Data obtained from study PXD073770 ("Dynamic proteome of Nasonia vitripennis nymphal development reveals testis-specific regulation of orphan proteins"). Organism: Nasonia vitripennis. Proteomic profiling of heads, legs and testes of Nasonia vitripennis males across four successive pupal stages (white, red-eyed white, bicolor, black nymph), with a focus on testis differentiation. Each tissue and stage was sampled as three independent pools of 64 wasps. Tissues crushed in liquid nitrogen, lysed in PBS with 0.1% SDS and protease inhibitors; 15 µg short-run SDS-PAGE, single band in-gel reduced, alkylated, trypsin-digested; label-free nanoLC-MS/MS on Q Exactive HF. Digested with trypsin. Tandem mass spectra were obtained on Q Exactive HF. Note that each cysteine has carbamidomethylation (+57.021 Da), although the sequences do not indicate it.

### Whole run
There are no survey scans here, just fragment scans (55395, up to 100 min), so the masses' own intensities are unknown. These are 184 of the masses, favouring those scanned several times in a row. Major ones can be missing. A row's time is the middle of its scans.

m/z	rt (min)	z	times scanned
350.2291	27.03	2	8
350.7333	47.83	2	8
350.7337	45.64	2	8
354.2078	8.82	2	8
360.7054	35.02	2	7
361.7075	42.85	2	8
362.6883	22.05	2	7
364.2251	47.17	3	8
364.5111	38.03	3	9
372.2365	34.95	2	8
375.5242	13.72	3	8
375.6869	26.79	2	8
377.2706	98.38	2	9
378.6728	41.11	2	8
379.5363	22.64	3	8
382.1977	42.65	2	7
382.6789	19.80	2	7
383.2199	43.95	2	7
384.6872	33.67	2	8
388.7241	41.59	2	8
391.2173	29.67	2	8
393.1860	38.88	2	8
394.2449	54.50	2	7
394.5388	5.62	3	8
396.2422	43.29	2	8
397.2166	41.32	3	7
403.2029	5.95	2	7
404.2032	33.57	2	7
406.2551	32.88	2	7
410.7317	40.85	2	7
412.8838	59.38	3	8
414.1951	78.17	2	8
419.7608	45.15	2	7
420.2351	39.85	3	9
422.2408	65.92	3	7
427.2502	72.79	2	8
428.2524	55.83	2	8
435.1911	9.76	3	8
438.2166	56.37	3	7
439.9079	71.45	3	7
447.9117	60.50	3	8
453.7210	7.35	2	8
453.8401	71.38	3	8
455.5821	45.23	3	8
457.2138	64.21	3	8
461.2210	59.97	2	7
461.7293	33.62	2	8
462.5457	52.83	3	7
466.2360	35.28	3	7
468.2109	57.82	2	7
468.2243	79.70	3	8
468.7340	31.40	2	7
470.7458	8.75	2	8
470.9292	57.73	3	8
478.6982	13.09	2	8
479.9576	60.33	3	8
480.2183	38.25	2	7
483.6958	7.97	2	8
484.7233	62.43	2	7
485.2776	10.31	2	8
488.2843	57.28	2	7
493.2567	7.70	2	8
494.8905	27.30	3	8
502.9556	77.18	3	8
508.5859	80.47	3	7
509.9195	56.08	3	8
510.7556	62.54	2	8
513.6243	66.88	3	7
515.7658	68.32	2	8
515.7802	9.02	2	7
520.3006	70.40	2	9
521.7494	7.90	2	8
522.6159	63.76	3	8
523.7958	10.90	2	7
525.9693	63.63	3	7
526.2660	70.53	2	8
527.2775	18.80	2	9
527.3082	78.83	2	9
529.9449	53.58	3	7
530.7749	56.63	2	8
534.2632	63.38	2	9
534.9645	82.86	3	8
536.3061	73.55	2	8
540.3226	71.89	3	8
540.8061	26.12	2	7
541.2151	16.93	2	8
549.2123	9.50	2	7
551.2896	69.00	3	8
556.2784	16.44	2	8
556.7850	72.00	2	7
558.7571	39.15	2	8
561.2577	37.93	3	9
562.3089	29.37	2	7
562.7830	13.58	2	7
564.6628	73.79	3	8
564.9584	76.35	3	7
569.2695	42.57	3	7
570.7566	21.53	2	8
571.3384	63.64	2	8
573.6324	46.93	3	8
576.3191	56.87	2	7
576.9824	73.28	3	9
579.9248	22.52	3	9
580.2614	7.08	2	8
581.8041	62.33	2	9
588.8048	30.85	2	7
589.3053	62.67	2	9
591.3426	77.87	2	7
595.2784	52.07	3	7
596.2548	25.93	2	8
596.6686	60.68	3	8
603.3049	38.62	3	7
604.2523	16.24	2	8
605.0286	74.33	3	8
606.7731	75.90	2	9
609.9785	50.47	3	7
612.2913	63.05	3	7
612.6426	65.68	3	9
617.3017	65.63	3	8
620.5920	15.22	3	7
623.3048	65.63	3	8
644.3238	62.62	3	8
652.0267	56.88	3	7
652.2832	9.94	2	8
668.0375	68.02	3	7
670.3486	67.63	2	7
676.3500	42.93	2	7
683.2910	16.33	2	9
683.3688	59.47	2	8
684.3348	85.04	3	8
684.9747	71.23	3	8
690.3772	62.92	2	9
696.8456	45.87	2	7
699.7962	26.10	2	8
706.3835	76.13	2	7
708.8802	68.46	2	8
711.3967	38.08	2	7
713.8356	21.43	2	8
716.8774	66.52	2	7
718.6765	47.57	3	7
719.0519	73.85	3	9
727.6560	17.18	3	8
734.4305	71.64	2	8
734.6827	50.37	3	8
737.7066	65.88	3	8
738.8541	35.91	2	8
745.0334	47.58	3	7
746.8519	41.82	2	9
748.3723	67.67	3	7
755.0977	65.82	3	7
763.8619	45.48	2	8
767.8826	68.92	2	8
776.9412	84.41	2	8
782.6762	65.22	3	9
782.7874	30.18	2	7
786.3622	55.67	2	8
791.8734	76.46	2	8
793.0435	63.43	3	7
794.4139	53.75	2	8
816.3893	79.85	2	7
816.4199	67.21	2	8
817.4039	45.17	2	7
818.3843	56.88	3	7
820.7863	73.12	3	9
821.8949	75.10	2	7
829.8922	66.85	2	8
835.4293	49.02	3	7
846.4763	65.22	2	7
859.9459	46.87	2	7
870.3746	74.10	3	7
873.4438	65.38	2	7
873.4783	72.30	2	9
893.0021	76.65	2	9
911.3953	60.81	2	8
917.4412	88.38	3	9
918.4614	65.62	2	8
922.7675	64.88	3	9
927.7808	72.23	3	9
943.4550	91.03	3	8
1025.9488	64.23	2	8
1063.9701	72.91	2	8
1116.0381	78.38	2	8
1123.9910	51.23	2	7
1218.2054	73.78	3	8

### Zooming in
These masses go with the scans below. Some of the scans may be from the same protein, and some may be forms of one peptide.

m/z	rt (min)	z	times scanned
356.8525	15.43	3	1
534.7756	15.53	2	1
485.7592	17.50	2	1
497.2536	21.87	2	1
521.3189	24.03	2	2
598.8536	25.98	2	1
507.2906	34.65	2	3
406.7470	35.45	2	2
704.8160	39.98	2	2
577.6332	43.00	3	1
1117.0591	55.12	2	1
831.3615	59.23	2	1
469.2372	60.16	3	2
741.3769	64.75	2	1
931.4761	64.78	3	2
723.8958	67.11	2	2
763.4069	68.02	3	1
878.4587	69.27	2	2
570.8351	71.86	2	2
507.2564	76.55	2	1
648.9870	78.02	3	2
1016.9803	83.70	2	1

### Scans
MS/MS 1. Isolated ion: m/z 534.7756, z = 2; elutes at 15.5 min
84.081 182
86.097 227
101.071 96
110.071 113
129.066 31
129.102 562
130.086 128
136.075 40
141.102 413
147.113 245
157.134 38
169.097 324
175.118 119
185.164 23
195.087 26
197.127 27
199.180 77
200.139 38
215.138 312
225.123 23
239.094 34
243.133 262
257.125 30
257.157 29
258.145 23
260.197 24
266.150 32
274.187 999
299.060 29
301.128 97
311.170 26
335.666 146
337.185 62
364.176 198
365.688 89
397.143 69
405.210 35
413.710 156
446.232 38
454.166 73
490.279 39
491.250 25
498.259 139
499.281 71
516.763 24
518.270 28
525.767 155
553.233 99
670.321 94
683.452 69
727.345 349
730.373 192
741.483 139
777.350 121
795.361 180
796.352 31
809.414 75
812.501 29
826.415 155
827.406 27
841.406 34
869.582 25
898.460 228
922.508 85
Fragment assignments:
y1 175.12
y2 274.19
y4 446.23
y6 670.32
y6 2+ 335.67
y7 727.35
y7 2+ 364.18
y8 826.42
y8 2+ 413.71
b2 243.13
b8 795.36
y2-NH3 257.16
b2-H2O 225.12
b5-H2O 518.27
b8-H2O 777.35
a2 215.14
p-H2O 2+ 525.77
int(GH) 195.09
int(HSGD) 397.14
imm L/I 86.10
imm H 110.07
Likeliest peptide: ELVGHSGDVR
Posterior probability: 99%
From: Phospholipase A-2-activating protein (100122476, A0A7M7G7F3)
Probably co-isolated: APPAPAASDAAK (2+, m/z 533.78): y1 147.11, b2 169.10, b3 266.15, b4 337.19, y8 730.37, y10 898.46

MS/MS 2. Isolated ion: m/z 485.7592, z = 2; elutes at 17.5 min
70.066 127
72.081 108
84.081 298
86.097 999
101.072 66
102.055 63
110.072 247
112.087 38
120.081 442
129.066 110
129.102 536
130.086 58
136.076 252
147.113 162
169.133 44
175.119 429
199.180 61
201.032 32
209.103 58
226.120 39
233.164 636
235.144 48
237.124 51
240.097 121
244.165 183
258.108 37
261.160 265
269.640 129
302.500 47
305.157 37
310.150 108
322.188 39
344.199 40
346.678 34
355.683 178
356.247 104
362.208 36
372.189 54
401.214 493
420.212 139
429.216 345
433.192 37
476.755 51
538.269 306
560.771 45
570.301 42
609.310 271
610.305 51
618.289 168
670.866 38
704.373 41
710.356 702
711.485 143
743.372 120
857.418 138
Fragment assignments:
y1 175.12
y3 401.21
y4 538.27
y4 2+ 269.64
y5 609.31
y5 2+ 305.16
y6 710.36
y6 2+ 355.68
y7 857.42
y7 2+ 429.22
b2 261.16
b3 362.21
b5 570.30
y6-H2O 2+ 346.68
y7-H2O 2+ 420.21
b3-H2O 344.20
a2 233.16
p-H2O 2+ 476.76
int(AH) 209.10
int(TAH) 310.15
imm P 70.07
imm L/I 86.10
imm E 102.06
imm H 110.07
imm R-NH3 112.09
imm F 120.08
Likeliest peptide: IFTAHPER
Posterior probability: 99%
From: Phospholipase A-2-activating protein (100122476, A0A7M7G7F3)

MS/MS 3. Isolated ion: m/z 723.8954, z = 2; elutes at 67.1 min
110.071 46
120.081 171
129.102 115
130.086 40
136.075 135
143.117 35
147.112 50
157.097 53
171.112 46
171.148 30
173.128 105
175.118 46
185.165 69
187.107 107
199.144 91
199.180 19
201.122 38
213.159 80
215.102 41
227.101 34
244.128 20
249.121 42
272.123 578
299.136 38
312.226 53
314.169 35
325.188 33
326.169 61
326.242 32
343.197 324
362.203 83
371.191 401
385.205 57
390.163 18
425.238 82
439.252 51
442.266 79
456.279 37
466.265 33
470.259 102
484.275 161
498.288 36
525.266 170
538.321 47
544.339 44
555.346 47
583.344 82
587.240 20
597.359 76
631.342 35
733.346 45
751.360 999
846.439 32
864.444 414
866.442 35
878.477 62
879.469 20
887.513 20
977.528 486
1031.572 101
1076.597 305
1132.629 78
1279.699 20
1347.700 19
Fragment assignments:
y1 147.11
y4 362.20
y5 525.27
y7 751.36
y8 864.44
y9 977.53
y10 1076.60
y13 1347.70
b2 157.10
b3 272.12
b4 371.19
b5 470.26
b6 583.34
y1-NH3 130.09
y7-H2O 733.35
y8-H2O 846.44
a2 129.10
a3 244.13
a4 343.20
a5 442.27
a6 555.35
int(VV-CO) 171.15
int(VL-CO) 185.17
int(DV-CO) 187.11
int(VV) 199.14
int(VL) 213.16
int(DV) 215.10
int(PE) 227.10
int(VVL) 312.23
int(DVV) 314.17
int(VLL) 326.24
int(PEY) 390.16
imm Y 136.08
Likeliest peptide: VGDVVLLPEYGGTK
Posterior probability: 99%
From: 10 kDa heat shock protein, mitochondrial (100114790, A0A7M7G263)

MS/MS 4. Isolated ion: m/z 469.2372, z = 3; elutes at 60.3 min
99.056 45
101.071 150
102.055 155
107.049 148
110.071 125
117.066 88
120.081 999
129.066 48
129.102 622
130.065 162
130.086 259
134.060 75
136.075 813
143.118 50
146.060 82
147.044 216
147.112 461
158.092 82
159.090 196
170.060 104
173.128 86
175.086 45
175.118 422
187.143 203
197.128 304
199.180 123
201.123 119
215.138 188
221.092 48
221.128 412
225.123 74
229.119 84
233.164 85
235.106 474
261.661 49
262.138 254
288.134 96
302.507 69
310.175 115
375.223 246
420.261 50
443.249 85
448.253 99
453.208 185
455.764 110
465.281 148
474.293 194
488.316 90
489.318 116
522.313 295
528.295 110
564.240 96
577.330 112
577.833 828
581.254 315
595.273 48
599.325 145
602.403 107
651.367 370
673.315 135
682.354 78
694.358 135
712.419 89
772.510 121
Fragment assignments: no ion series assigned
Likeliest peptide: no reliable match

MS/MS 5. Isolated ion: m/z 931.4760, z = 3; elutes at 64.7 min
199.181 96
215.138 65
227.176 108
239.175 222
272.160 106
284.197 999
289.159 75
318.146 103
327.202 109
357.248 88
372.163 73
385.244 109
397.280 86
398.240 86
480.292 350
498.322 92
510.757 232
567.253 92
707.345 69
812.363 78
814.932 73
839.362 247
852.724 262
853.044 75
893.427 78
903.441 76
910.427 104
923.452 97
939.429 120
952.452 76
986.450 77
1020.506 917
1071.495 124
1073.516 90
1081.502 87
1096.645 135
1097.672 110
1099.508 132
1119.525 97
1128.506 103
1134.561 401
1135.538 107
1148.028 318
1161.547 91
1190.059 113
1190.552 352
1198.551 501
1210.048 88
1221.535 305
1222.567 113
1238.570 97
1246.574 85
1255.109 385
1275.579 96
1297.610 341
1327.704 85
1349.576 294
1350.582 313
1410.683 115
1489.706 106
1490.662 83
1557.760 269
Fragment assignments:
y4 480.29
y8 923.45
y9 1020.51
y9 2+ 510.76
y10 1134.56
y11 1297.61
y12 1410.68
y13 1557.76
y19 2+ 1119.53
y20 2+ 1148.03
y21 2+ 1198.55
b3 284.20
b4 397.28
b5 498.32
b23 2+ 1255.11
y16-H2O 2+ 952.45
y21-NH3 2+ 1190.06
y22-NH3 2+ 1246.57
int(LI-CO) 199.18
int(IT) 215.14
int(LI) 227.18
int(ITG) 272.16
int(IITG) 385.24
Likeliest peptide: GLIITGSNDNHIFIYNPGEEQPVHK
Posterior probability: 99%
From: Phospholipase A-2-activating protein (100122476, A0A7M7G7F3)

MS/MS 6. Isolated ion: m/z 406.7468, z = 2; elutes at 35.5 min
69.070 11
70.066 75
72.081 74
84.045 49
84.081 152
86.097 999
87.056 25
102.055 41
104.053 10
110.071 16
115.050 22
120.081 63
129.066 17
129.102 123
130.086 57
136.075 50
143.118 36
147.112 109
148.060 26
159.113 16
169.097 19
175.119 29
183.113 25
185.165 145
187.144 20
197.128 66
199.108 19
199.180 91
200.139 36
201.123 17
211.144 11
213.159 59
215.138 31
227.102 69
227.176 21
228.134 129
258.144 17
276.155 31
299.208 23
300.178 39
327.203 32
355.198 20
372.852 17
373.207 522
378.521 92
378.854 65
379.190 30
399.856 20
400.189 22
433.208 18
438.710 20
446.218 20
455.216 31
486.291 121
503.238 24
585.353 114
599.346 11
Fragment assignments:
y1 147.11
y2 276.16
y3 373.21
y4 486.29
y5 585.35
b2 115.05
b3 228.13
b4 327.20
y1-H2O 129.10
y1-NH3 130.09
y2-H2O 258.14
y3-H2O 355.20
a2 87.06
a3 200.14
a4 299.21
int(IV-CO) 185.17
int(PE-CO) 199.11
int(IP) 211.14
int(IV) 213.16
int(PE) 227.10
imm P 70.07
imm V 72.08
imm E-H2O 84.05
imm K-NH3 84.08
imm L/I 86.10
imm E 102.06
Likeliest peptide: GGIVIPEK
Posterior probability: 99%
From: 10 kDa heat shock protein, mitochondrial (100114790, A0A7M7G263)

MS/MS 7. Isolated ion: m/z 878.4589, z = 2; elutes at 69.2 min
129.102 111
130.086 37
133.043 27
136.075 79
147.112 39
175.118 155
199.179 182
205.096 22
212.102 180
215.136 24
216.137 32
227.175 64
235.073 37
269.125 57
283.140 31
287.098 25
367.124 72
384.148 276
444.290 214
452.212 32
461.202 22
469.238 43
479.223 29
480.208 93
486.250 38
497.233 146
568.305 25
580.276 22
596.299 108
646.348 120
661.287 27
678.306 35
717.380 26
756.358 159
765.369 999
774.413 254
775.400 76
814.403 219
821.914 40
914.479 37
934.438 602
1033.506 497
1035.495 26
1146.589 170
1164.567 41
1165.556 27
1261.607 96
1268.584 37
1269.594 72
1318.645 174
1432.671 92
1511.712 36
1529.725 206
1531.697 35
Fragment assignments:
y1 175.12
y4 444.29
y6 646.35
y7 717.38
y8 774.41
y9 934.44
y10 1033.51
y11 1146.59
y12 1261.61
y13 1318.65
y14 1432.67
y15 1529.73
y15 2+ 765.37
y16 2+ 821.91
b2 227.18
y15-H2O 1511.71
y15-H2O 2+ 756.36
a2 199.18
int(PN) 212.10
int(PNG) 269.13
int(NGD) 287.10
int(PNGD) 384.15
int(PNGDI) 497.23
int(PNGDIV) 596.30
imm C(cam) 133.04
Likeliest peptide: LLPNGDIVCGASDGLVR
Posterior probability: 99%
From: Phospholipase A-2-activating protein (100122476, A0A7M7G7F3)

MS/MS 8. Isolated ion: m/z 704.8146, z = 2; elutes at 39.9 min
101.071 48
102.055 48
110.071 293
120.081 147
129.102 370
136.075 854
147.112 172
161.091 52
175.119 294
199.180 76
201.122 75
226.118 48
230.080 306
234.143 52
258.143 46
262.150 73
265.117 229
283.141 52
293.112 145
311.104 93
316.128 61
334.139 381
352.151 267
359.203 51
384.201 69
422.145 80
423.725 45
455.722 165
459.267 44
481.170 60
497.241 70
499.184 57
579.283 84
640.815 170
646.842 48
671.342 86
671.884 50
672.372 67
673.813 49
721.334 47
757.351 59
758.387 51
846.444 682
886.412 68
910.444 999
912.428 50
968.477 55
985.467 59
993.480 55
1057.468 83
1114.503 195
Fragment assignments:
y1 175.12
y7 910.44
y7 2+ 455.72
y8 1057.47
b3 352.15
b4 499.18
y7-CH4SO 846.44
y7-CH4SO 2+ 423.73
y8-CH4SO 993.48
b3-H2O 334.14
b4-H2O 481.17
a2 161.09
int(TY) 265.12
int(YM(+15.99)) 311.10
imm Y 136.08
Likeliest peptide: STYM(+15.99)PM(+15.99)TNYLR
Posterior probability: 90%
From: Phospholipase A-2-activating protein (100122476, A0A7M7G7F3)

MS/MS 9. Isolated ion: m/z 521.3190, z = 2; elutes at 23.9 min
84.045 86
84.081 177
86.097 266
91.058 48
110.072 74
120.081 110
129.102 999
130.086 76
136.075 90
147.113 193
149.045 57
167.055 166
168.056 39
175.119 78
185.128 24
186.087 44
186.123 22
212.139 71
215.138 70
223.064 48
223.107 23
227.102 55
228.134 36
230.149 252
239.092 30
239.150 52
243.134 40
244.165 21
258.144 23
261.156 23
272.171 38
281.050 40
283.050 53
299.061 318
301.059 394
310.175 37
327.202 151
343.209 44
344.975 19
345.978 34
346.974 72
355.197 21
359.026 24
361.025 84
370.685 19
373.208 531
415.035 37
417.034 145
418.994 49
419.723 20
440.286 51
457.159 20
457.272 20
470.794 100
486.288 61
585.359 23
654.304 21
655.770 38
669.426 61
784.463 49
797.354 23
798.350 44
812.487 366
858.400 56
Against scan 6, the neutral mass is about 229.14 Da heavier. Shared peaks include scan 6's y1, y3, y4 and y5. Shifted by that mass: that scan's b3 to 457.27 (b5 here).
Fragment assignments:
y1 147.11
y3 373.21
y4 486.29
y5 585.36
y8 812.49
y9 2+ 470.79
b2 230.15
b5 457.27
b7 669.43
y1-H2O 129.10
y1-NH3 130.09
y2-H2O 258.14
y3-H2O 355.20
b2-H2O 212.14
int(GGI) 228.13
int(GGIV) 327.20
imm E-H2O 84.05
imm K-NH3 84.08
imm L/I 86.10
Likeliest peptide: TKGGIVIPEK
Posterior probability: 99%
From: 10 kDa heat shock protein, mitochondrial (100114790, A0A7M7G263)

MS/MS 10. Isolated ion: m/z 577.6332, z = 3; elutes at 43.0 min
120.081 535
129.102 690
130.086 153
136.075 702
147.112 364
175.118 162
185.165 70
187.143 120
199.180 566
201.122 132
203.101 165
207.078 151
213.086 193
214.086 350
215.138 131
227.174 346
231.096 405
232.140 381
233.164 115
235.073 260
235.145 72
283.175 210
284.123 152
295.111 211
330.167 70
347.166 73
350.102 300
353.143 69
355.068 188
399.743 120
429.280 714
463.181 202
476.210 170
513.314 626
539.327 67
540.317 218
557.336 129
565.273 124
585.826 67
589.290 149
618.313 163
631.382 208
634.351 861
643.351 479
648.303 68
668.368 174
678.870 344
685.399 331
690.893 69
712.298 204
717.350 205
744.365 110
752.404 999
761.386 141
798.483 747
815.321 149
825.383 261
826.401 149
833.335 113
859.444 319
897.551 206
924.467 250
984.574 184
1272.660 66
Fragment assignments:
y1 147.11
y4 429.28
y5 557.34
y6 685.40
y7 798.48
y7 2+ 399.74
y8 897.55
y9 984.57
y11 2+ 585.83
y12 2+ 634.35
y13 2+ 690.89
b2 235.07
b3 350.10
b4 463.18
b8 833.34
y1-H2O 129.10
y1-NH3 130.09
y5-NH3 540.32
y6-NH3 668.37
b8-H2O 815.32
a2 207.08
int(PGK) 283.18
int(PDA) 284.12
Likeliest peptide: M(+15.99)SDLPDASVLQQPGKK at M+1
Posterior probability: 99%
From: Phospholipase A-2-activating protein (100122476, A0A7M7G7F3)

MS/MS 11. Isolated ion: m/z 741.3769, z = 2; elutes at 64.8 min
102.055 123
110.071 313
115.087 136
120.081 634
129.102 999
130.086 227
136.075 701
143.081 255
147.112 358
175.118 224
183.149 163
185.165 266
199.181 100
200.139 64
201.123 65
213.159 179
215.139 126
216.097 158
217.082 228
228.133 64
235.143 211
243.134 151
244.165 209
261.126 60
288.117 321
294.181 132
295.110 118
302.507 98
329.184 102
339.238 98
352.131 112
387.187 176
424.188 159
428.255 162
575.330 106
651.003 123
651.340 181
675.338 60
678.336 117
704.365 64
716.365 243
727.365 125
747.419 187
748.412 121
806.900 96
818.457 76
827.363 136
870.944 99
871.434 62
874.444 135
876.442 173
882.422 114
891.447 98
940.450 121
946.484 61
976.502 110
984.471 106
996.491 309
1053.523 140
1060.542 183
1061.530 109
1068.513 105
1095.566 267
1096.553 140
Fragment assignments:
y1 175.12
y8 996.49
y9 1095.57
b2 217.08
b3 288.12
b4 387.19
y7-H2O 891.45
imm F 120.08
Likeliest peptide: TDAVVSNQMLTFR
Posterior probability: 90%
From: Phospholipase A-2-activating protein (100122476, A0A7M7G7F3)

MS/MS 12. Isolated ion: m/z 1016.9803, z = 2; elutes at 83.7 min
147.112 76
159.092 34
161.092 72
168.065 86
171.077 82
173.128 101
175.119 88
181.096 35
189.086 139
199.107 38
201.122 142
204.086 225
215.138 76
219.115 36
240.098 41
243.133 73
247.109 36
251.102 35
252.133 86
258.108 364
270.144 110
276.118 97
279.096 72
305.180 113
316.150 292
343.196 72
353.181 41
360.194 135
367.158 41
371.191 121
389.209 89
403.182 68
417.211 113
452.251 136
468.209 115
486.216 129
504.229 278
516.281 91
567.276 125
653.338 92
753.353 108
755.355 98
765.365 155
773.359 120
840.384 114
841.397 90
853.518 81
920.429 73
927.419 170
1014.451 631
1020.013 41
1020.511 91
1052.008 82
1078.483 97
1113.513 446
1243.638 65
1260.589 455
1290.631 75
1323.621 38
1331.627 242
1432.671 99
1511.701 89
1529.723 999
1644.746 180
Fragment assignments:
y1 147.11
y3 305.18
y4 452.25
y5 567.28
y6 753.35
y7 840.38
y8 927.42
y9 1014.45
y10 1113.51
y11 1260.59
y12 1331.63
y13 1432.67
y14 1529.72
y14 2+ 765.37
y15 1644.75
b2 189.09
b3 276.12
b4 389.21
b5 504.23
b8 773.36
b9 920.43
y2-NH3 201.12
y14-H2O 1511.70
b2-H2O 171.08
b3-H2O 258.11
b4-H2O 371.19
b5-H2O 486.22
b8-H2O 755.36
a2 161.09
int(PT-H2O) 181.10
int(PT) 199.11
int(PTA-H2O) 252.13
int(PTA) 270.14
int(SLD) 316.15
int(SSLD) 403.18
int(PTAF) 417.21
int(PTAFV) 516.28
imm W 159.09
Likeliest peptide: TSSLDPTAFVSSSWDFSAK
Posterior probability: 99%
From: Phospholipase A-2-activating protein (100122476, A0A7M7G7F3)

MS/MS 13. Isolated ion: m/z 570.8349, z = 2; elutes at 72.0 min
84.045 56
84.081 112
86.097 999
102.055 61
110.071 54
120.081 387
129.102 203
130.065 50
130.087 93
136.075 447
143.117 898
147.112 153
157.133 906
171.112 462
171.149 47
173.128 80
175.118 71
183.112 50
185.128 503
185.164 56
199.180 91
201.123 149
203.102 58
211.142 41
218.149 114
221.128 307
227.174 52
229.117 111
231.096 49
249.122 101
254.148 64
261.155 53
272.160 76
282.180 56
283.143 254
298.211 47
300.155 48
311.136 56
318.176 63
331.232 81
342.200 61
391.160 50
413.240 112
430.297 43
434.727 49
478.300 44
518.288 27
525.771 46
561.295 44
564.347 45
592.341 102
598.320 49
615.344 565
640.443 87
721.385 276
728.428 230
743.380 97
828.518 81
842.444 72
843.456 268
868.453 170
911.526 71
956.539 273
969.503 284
Fragment assignments:
y1 147.11
y2 261.16
y3 318.18
y5 518.29
y6 615.34
y7 728.43
y8 843.46
y9 956.54
b2 185.13
b3 298.21
b4 413.24
y1-H2O 129.10
y1-NH3 130.09
y6-NH3 598.32
a2 157.13
int(SL-CO) 173.13
int(SL-H2O) 183.11
int(IL-CO) 199.18
int(SL) 201.12
int(LP) 211.14
int(IL) 227.17
int(LD) 229.12
int(ILD) 342.20
imm K-NH3 84.08
imm L/I 86.10
Likeliest peptide: AILDLPSLGNK
Posterior probability: 99%
From: Phospholipase A-2-activating protein (100122476, A0A7M7G7F3)
Probably co-isolated: AVTFENFLAK (2+, m/z 570.31): b2 171.11, y2 218.15, b3 272.16, y3 331.23, y4 478.30, y5 592.34, y6 721.39, y7 868.45, y8 969.50

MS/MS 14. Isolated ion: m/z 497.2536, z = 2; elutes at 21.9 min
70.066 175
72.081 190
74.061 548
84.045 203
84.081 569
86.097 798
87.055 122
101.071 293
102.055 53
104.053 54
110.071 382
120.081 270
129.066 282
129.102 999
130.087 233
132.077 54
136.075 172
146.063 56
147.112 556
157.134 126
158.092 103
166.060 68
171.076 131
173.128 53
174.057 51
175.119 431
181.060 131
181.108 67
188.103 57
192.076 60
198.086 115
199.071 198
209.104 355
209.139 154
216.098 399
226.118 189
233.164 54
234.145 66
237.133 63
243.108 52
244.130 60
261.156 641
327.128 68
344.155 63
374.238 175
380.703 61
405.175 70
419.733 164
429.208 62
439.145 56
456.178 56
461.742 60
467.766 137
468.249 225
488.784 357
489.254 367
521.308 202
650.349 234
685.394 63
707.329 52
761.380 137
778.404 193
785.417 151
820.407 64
Fragment assignments:
y1 147.11
y2 261.16
y3 374.24
y4 521.31
y5 650.35
y6 778.40
b2 216.10
b3 344.16
y1-H2O 129.10
y1-NH3 130.09
y2-NH3 244.13
y6-NH3 761.38
y6-H2O 2+ 380.70
b2-H2O 198.09
b2-NH3 199.07
b3-NH3 327.13
a1 74.06
a2 188.10
int(NQ) 243.11
int(QEF) 405.18
imm E-H2O 84.05
imm K-NH3 84.08
imm L/I 86.10
imm N 87.06
imm Q 101.07
imm E 102.06
imm F 120.08
Likeliest peptide: TNQEFINK
Posterior probability: 99%
From: N-acetylneuraminate lyase (100115260, A0A7M7G623)

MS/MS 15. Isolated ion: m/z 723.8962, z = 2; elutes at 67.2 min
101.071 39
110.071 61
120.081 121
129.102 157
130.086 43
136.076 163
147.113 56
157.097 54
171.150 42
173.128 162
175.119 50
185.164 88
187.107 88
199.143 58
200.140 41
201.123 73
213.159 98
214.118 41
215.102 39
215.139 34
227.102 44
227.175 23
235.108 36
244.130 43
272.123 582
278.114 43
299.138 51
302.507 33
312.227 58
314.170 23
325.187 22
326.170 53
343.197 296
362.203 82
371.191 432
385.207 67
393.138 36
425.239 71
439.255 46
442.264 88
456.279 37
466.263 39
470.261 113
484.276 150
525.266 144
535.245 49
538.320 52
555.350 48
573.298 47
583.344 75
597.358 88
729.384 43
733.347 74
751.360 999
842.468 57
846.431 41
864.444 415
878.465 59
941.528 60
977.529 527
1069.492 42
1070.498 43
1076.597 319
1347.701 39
The same precursor as scan 3 and at about the same time. The peaks in common include scan 3's y1, y4, y5, y7, y8, y9, y10 and y13.
Fragment assignments:
y1 147.11
y4 362.20
y5 525.27
y7 751.36
y8 864.44
y9 977.53
y10 1076.60
y13 1347.70
b2 157.10
b3 272.12
b4 371.19
b5 470.26
b6 583.34
y1-NH3 130.09
y7-H2O 733.35
y8-H2O 846.43
a2 129.10
a3 244.13
a4 343.20
a5 442.26
a6 555.35
int(VV-CO) 171.15
int(VL-CO) 185.16
int(DV-CO) 187.11
int(VV) 199.14
int(VL) 213.16
int(DV) 215.10
int(PE) 227.10
int(LL) 227.18
int(YGG) 278.11
int(VVL) 312.23
int(DVV) 314.17
imm Y 136.08
Likeliest peptide: VGDVVLLPEYGGTK
Posterior probability: 99%
From: 10 kDa heat shock protein, mitochondrial (100114790, A0A7M7G263)

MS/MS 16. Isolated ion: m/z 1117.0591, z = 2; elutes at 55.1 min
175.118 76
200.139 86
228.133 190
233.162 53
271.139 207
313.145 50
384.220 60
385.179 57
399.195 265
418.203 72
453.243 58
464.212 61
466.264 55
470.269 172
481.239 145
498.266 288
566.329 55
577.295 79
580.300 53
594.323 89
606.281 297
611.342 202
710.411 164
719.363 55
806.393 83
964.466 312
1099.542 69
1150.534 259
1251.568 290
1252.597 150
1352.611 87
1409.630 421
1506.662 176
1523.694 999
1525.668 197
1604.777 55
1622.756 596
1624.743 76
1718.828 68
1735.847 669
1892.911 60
Fragment assignments:
y1 175.12
y3 418.20
y5 606.28
y6 719.36
y7 806.39
y9 964.47
y11 1150.53
y12 1251.57
y13 1352.61
y14 1409.63
y15 1523.69
y16 1622.76
y17 1735.85
b2 228.13
b4 399.20
b5 498.27
b6 611.34
b7 710.41
y15-NH3 1506.66
y17-NH3 1718.83
b5-NH3 481.24
b6-NH3 594.32
b13-NH3 1252.60
a2 200.14
a5 470.27
int(NGV) 271.14
int(INGV) 384.22
Likeliest peptide: NINGVLVNGTTGEGTSLSTNER
Posterior probability: 99%
From: N-acetylneuraminate lyase (100115260, A0A7M7G623)

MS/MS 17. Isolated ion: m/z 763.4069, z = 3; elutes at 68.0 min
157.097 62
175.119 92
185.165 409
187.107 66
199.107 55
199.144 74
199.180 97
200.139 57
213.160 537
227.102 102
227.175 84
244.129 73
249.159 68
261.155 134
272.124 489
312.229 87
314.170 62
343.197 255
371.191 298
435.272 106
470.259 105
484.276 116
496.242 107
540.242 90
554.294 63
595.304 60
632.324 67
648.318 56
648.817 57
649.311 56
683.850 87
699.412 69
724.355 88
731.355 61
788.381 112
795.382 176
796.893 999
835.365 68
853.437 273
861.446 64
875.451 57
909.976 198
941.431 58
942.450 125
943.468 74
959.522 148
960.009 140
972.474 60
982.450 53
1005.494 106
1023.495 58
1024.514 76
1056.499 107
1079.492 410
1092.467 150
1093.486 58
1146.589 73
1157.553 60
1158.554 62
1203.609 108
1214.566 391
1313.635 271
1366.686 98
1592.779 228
Compared with scan 15, this peptide measures about 841.42 Da heavier. Recurring here: that scan's b2, b3, b4 and b5. Moved by the same mass: that scan's y4 to 1203.61 (y11 here), y5 to 1366.69 (y12 here), y7 to 1592.78 (y14 here).
Fragment assignments:
y2 261.16
y5 632.32
y10 1146.59
y11 1203.61
y12 1366.69
y12 2+ 683.85
y14 1592.78
y14 2+ 796.89
y15 2+ 853.44
y16 2+ 909.98
y17 2+ 959.52
b2 157.10
b3 272.12
b4 371.19
b5 470.26
y14-NH3 2+ 788.38
a3 244.13
a4 343.20
int(DVV) 314.17
Likeliest peptide: VGDVVLLPEYGGTKVELEENK
Posterior probability: 99%
From: 10 kDa heat shock protein, mitochondrial (100114790, A0A7M7G263)
Probably co-isolated: VLVGTNFAEVAYDK (2+, m/z 763.40): b2 213.16, b3 312.23, y4 496.24, y5 595.30, y6 724.36, y7 795.38, y8 942.45, y9 1056.50, y10 1157.55, y11 1214.57, y12 1313.64

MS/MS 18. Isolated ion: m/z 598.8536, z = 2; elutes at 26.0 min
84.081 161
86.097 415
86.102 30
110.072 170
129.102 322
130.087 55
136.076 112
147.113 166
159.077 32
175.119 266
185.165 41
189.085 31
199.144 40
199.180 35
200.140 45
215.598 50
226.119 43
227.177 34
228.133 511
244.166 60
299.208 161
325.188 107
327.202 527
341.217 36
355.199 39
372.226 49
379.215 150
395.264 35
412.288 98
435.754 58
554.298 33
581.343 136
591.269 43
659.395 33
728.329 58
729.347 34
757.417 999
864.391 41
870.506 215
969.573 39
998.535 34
Against scan 6, this peptide measures about 384.21 Da heavier. Shared peaks include that scan's b3, b4 and y1. Moved by the same mass: scan 6's y3 to 757.42 (y7 here), y4 to 870.51 (y8 here), y5 to 969.57 (y9 here).
Fragment assignments:
y1 147.11
y7 757.42
y7 2+ 379.22
y8 870.51
y8 2+ 435.75
y9 969.57
b3 228.13
b4 327.20
y1-H2O 129.10
y1-NH3 130.09
a3 200.14
a4 299.21
int(PEK) 355.20
imm K-NH3 84.08
imm L/I 86.10
Likeliest peptide: GGIVIPEKAQGK
Posterior probability: 90%
From: 10 kDa heat shock protein, mitochondrial (100114790, A0A7M7G263)

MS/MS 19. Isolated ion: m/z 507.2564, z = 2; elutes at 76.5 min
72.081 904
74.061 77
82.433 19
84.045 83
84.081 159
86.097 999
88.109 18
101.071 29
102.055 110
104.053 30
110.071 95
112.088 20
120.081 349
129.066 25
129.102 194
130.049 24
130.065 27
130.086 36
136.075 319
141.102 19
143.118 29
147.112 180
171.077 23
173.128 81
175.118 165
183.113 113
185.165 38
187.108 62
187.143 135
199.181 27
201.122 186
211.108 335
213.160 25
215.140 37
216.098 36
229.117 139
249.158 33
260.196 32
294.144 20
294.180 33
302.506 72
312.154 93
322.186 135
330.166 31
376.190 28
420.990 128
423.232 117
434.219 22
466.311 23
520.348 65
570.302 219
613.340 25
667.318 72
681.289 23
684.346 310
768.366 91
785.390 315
Fragment assignments:
y1 175.12
y2 322.19
y3 423.23
y4 570.30
y5 684.35
y6 785.39
b1 130.05
b2 229.12
b3 330.17
y5-NH3 667.32
y6-NH3 768.37
y7-NH3 2+ 434.22
b2-H2O 211.11
b3-H2O 312.15
a1 102.06
a2 201.12
int(TN) 216.10
imm V 72.08
imm T 74.06
imm R-NH3 112.09
imm F 120.08
Likeliest peptide: (+42.01)-SVTNFTFR
Posterior probability: 99%
From: N-acetylneuraminate lyase (100115260, A0A7M7G623)

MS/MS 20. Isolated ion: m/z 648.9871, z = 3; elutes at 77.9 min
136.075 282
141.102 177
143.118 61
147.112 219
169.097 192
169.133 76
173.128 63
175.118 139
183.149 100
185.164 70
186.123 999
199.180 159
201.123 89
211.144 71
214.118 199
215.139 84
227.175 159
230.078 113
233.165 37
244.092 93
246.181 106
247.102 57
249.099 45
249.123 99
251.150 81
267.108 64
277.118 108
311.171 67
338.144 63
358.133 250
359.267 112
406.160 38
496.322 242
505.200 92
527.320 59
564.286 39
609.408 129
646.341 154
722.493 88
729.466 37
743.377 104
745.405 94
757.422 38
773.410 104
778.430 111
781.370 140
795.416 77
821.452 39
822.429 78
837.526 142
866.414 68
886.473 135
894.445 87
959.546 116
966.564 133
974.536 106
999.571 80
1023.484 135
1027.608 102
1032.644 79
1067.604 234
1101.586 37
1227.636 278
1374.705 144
Fragment assignments:
y1 147.11
y2 246.18
y3 359.27
y4 496.32
y5 609.41
y6 722.49
y7 837.53
y8 966.56
y9 1067.60
y10 1227.64
y11 1374.71
y14 2+ 866.41
b2 214.12
y12-NH3 2+ 743.38
a2 186.12
int(LL-CO) 199.18
int(LL) 227.18
int(ND) 230.08
int(DQ) 244.09
int(LH) 251.15
int(NDQ) 358.13
int(NDQF) 505.20
Likeliest peptide: NVNDQFCTEDLLHLVK
Posterior probability: 99%
From: Phospholipase A-2-activating protein (100122476, A0A7M7G7F3)

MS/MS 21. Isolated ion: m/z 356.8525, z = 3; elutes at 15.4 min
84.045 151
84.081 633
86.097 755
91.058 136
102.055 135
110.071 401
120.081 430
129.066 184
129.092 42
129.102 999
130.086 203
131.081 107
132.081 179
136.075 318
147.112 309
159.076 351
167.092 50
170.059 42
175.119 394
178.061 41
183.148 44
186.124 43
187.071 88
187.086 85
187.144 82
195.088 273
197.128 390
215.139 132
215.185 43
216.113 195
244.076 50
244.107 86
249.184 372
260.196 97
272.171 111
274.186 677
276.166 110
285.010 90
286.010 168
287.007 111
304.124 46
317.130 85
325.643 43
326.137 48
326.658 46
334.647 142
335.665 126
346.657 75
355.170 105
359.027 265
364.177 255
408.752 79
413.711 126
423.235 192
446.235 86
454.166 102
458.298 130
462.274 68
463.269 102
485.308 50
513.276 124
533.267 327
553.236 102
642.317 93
The same neutral mass as scan 1, at another charge and at about the same time. The peaks in common include that scan's y1, y2, y4, y6 2+, y7 2+ and y8 2+.
Fragment assignments:
y1 175.12
y2 274.19
y4 446.24
y5 533.27
y6 2+ 335.67
y7 2+ 364.18
y8 2+ 413.71
y6-H2O 2+ 326.66
y7-H2O 2+ 355.17
a1 102.06
a2 215.14
imm E-H2O 84.05
imm L/I 86.10
imm H 110.07
Likeliest peptide: ELVGHSGDVR
Posterior probability: 99%
From: Phospholipase A-2-activating protein (100122476, A0A7M7G7F3)

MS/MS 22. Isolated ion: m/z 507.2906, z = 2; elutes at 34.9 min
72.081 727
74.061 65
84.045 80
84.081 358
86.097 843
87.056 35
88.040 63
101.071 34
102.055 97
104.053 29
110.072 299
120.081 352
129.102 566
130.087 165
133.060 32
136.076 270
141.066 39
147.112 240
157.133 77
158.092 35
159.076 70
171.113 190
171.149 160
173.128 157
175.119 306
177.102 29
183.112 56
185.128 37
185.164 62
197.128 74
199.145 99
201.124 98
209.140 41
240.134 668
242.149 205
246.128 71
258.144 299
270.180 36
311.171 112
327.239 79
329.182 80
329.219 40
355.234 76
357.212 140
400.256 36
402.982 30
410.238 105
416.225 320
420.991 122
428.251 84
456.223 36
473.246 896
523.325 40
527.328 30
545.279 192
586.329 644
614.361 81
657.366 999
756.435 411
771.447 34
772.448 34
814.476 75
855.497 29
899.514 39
Fragment assignments:
y1 175.12
y4 416.23
y5 473.25
y6 586.33
y7 657.37
y8 756.44
y9 855.50
b2 159.08
b3 258.14
b4 357.21
b5 428.25
y1-NH3 158.09
y5-NH3 456.22
b2-H2O 141.07
b3-H2O 240.13
b5-H2O 410.24
b6-H2O 523.33
a4 329.22
a5 400.26
int(AI-CO) 157.13
int(VA) 171.11
int(VV-CO) 171.15
int(TV-CO) 173.13
int(TV-H2O) 183.11
int(AI) 185.13
int(VV) 199.15
int(TV) 201.12
int(AIG) 242.15
int(VVA) 270.18
imm V 72.08
imm T 74.06
imm L/I 86.10
Likeliest peptide: GTVVAIGPGSR
Posterior probability: 99%
From: 10 kDa heat shock protein, mitochondrial (100114790, A0A7M7G263)

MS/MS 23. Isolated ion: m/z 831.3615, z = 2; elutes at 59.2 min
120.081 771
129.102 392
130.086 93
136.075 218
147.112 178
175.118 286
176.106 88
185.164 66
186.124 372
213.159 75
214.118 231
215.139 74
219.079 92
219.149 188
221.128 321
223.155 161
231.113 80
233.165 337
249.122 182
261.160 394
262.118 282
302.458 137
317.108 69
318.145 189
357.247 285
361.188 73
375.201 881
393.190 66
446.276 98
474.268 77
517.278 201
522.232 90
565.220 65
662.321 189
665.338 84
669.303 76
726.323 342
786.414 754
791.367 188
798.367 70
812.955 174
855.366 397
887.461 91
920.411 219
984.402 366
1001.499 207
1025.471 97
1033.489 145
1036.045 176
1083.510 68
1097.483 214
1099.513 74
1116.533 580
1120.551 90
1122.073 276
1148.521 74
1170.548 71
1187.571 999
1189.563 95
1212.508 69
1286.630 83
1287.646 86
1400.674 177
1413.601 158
Fragment assignments:
y1 175.12
y3 393.19
y4 522.23
y5 669.30
y6 726.32
y7 855.37
y8 984.40
y9 1097.48
y10 1212.51
y12 1413.60
b2 249.12
b5 565.22
y6-CH4SO 662.32
y7-CH4SO 791.37
y8-CH4SO 920.41
y9-CH4SO 1033.49
y10-CH4SO 1148.52
b2-H2O 231.11
b3-H2O 318.15
a2 221.13
int(SND) 317.11
imm F 120.08
Likeliest peptide: FTSNDLEEGFEAM(+15.99)R
Posterior probability: 99%
From: N-acetylneuraminate lyase (100115260, A0A7M7G623)
Probably co-isolated: IFNVADNTPATCPLK (2+, m/z 830.92): y1 147.11, b2 261.16, y3 357.25, b3 375.20, b4 474.27, y4 517.28, y7 786.41, y8 887.46, y9 1001.50, y10 1116.53, y11 1187.57, y12 1286.63, y13 1400.67

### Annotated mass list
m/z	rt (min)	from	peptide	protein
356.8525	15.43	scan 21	ELVGHSGDVR	Phospholipase A-2-activating protein (A0A7M7G7F3)
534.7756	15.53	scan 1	ELVGHSGDVR	Phospholipase A-2-activating protein (A0A7M7G7F3)
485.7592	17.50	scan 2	IFTAHPER	Phospholipase A-2-activating protein (A0A7M7G7F3)
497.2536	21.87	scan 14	TNQEFINK	N-acetylneuraminate lyase (A0A7M7G623)
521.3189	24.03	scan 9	TKGGIVIPEK	10 kDa heat shock protein, mitochondrial (A0A7M7G263)
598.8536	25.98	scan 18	GGIVIPEKAQGK	10 kDa heat shock protein, mitochondrial (A0A7M7G263)
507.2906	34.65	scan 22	GTVVAIGPGSR	10 kDa heat shock protein, mitochondrial (A0A7M7G263)
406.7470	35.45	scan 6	GGIVIPEK	10 kDa heat shock protein, mitochondrial (A0A7M7G263)
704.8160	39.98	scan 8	STYM(+15.99)PM(+15.99)TNYLR	Phospholipase A-2-activating protein (A0A7M7G7F3)
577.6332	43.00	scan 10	M(+15.99)SDLPDASVLQQPGKK at M+1	Phospholipase A-2-activating protein (A0A7M7G7F3)
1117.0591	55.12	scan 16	NINGVLVNGTTGEGTSLSTNER	N-acetylneuraminate lyase (A0A7M7G623)
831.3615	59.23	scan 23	FTSNDLEEGFEAM(+15.99)R	N-acetylneuraminate lyase (A0A7M7G623)
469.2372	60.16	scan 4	no label	-
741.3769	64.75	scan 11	TDAVVSNQMLTFR	Phospholipase A-2-activating protein (A0A7M7G7F3)
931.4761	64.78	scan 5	GLIITGSNDNHIFIYNPGEEQPVHK	Phospholipase A-2-activating protein (A0A7M7G7F3)
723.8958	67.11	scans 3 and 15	VGDVVLLPEYGGTK	10 kDa heat shock protein, mitochondrial (A0A7M7G263)
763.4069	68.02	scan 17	VGDVVLLPEYGGTKVELEENK	10 kDa heat shock protein, mitochondrial (A0A7M7G263)
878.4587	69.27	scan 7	LLPNGDIVCGASDGLVR	Phospholipase A-2-activating protein (A0A7M7G7F3)
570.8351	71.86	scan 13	AILDLPSLGNK	Phospholipase A-2-activating protein (A0A7M7G7F3)
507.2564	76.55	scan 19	(+42.01)-SVTNFTFR	N-acetylneuraminate lyase (A0A7M7G623)
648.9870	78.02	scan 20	NVNDQFCTEDLLHLVK	Phospholipase A-2-activating protein (A0A7M7G7F3)
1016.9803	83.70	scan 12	TSSLDPTAFVSSSWDFSAK	Phospholipase A-2-activating protein (A0A7M7G7F3)

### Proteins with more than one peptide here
- Scans 1, 2, 5, 7, 8, 10, 11, 12, 13, 20 and 21: 10 peptides of Phospholipase A-2-activating protein (100122476, A0A7M7G7F3). These scans cover residues 11-20, 77-101, 114-132, 279-303, 333-348, 499-509, 590-605, 610-622 and 647-657 of its 766 residues.
- Scans 3, 6, 9, 15, 17, 18 and 22: 6 peptides of 10 kDa heat shock protein, mitochondrial (100114790, A0A7M7G263). These scans cover residues 28-41, 45-55 and 68-88 of its 104 residues.
- Scans 14, 16, 19 and 23: 4 peptides of N-acetylneuraminate lyase (100115260, A0A7M7G623). These scans cover residues 2-9, 43-64, 175-188 and 244-251 of its 316 residues.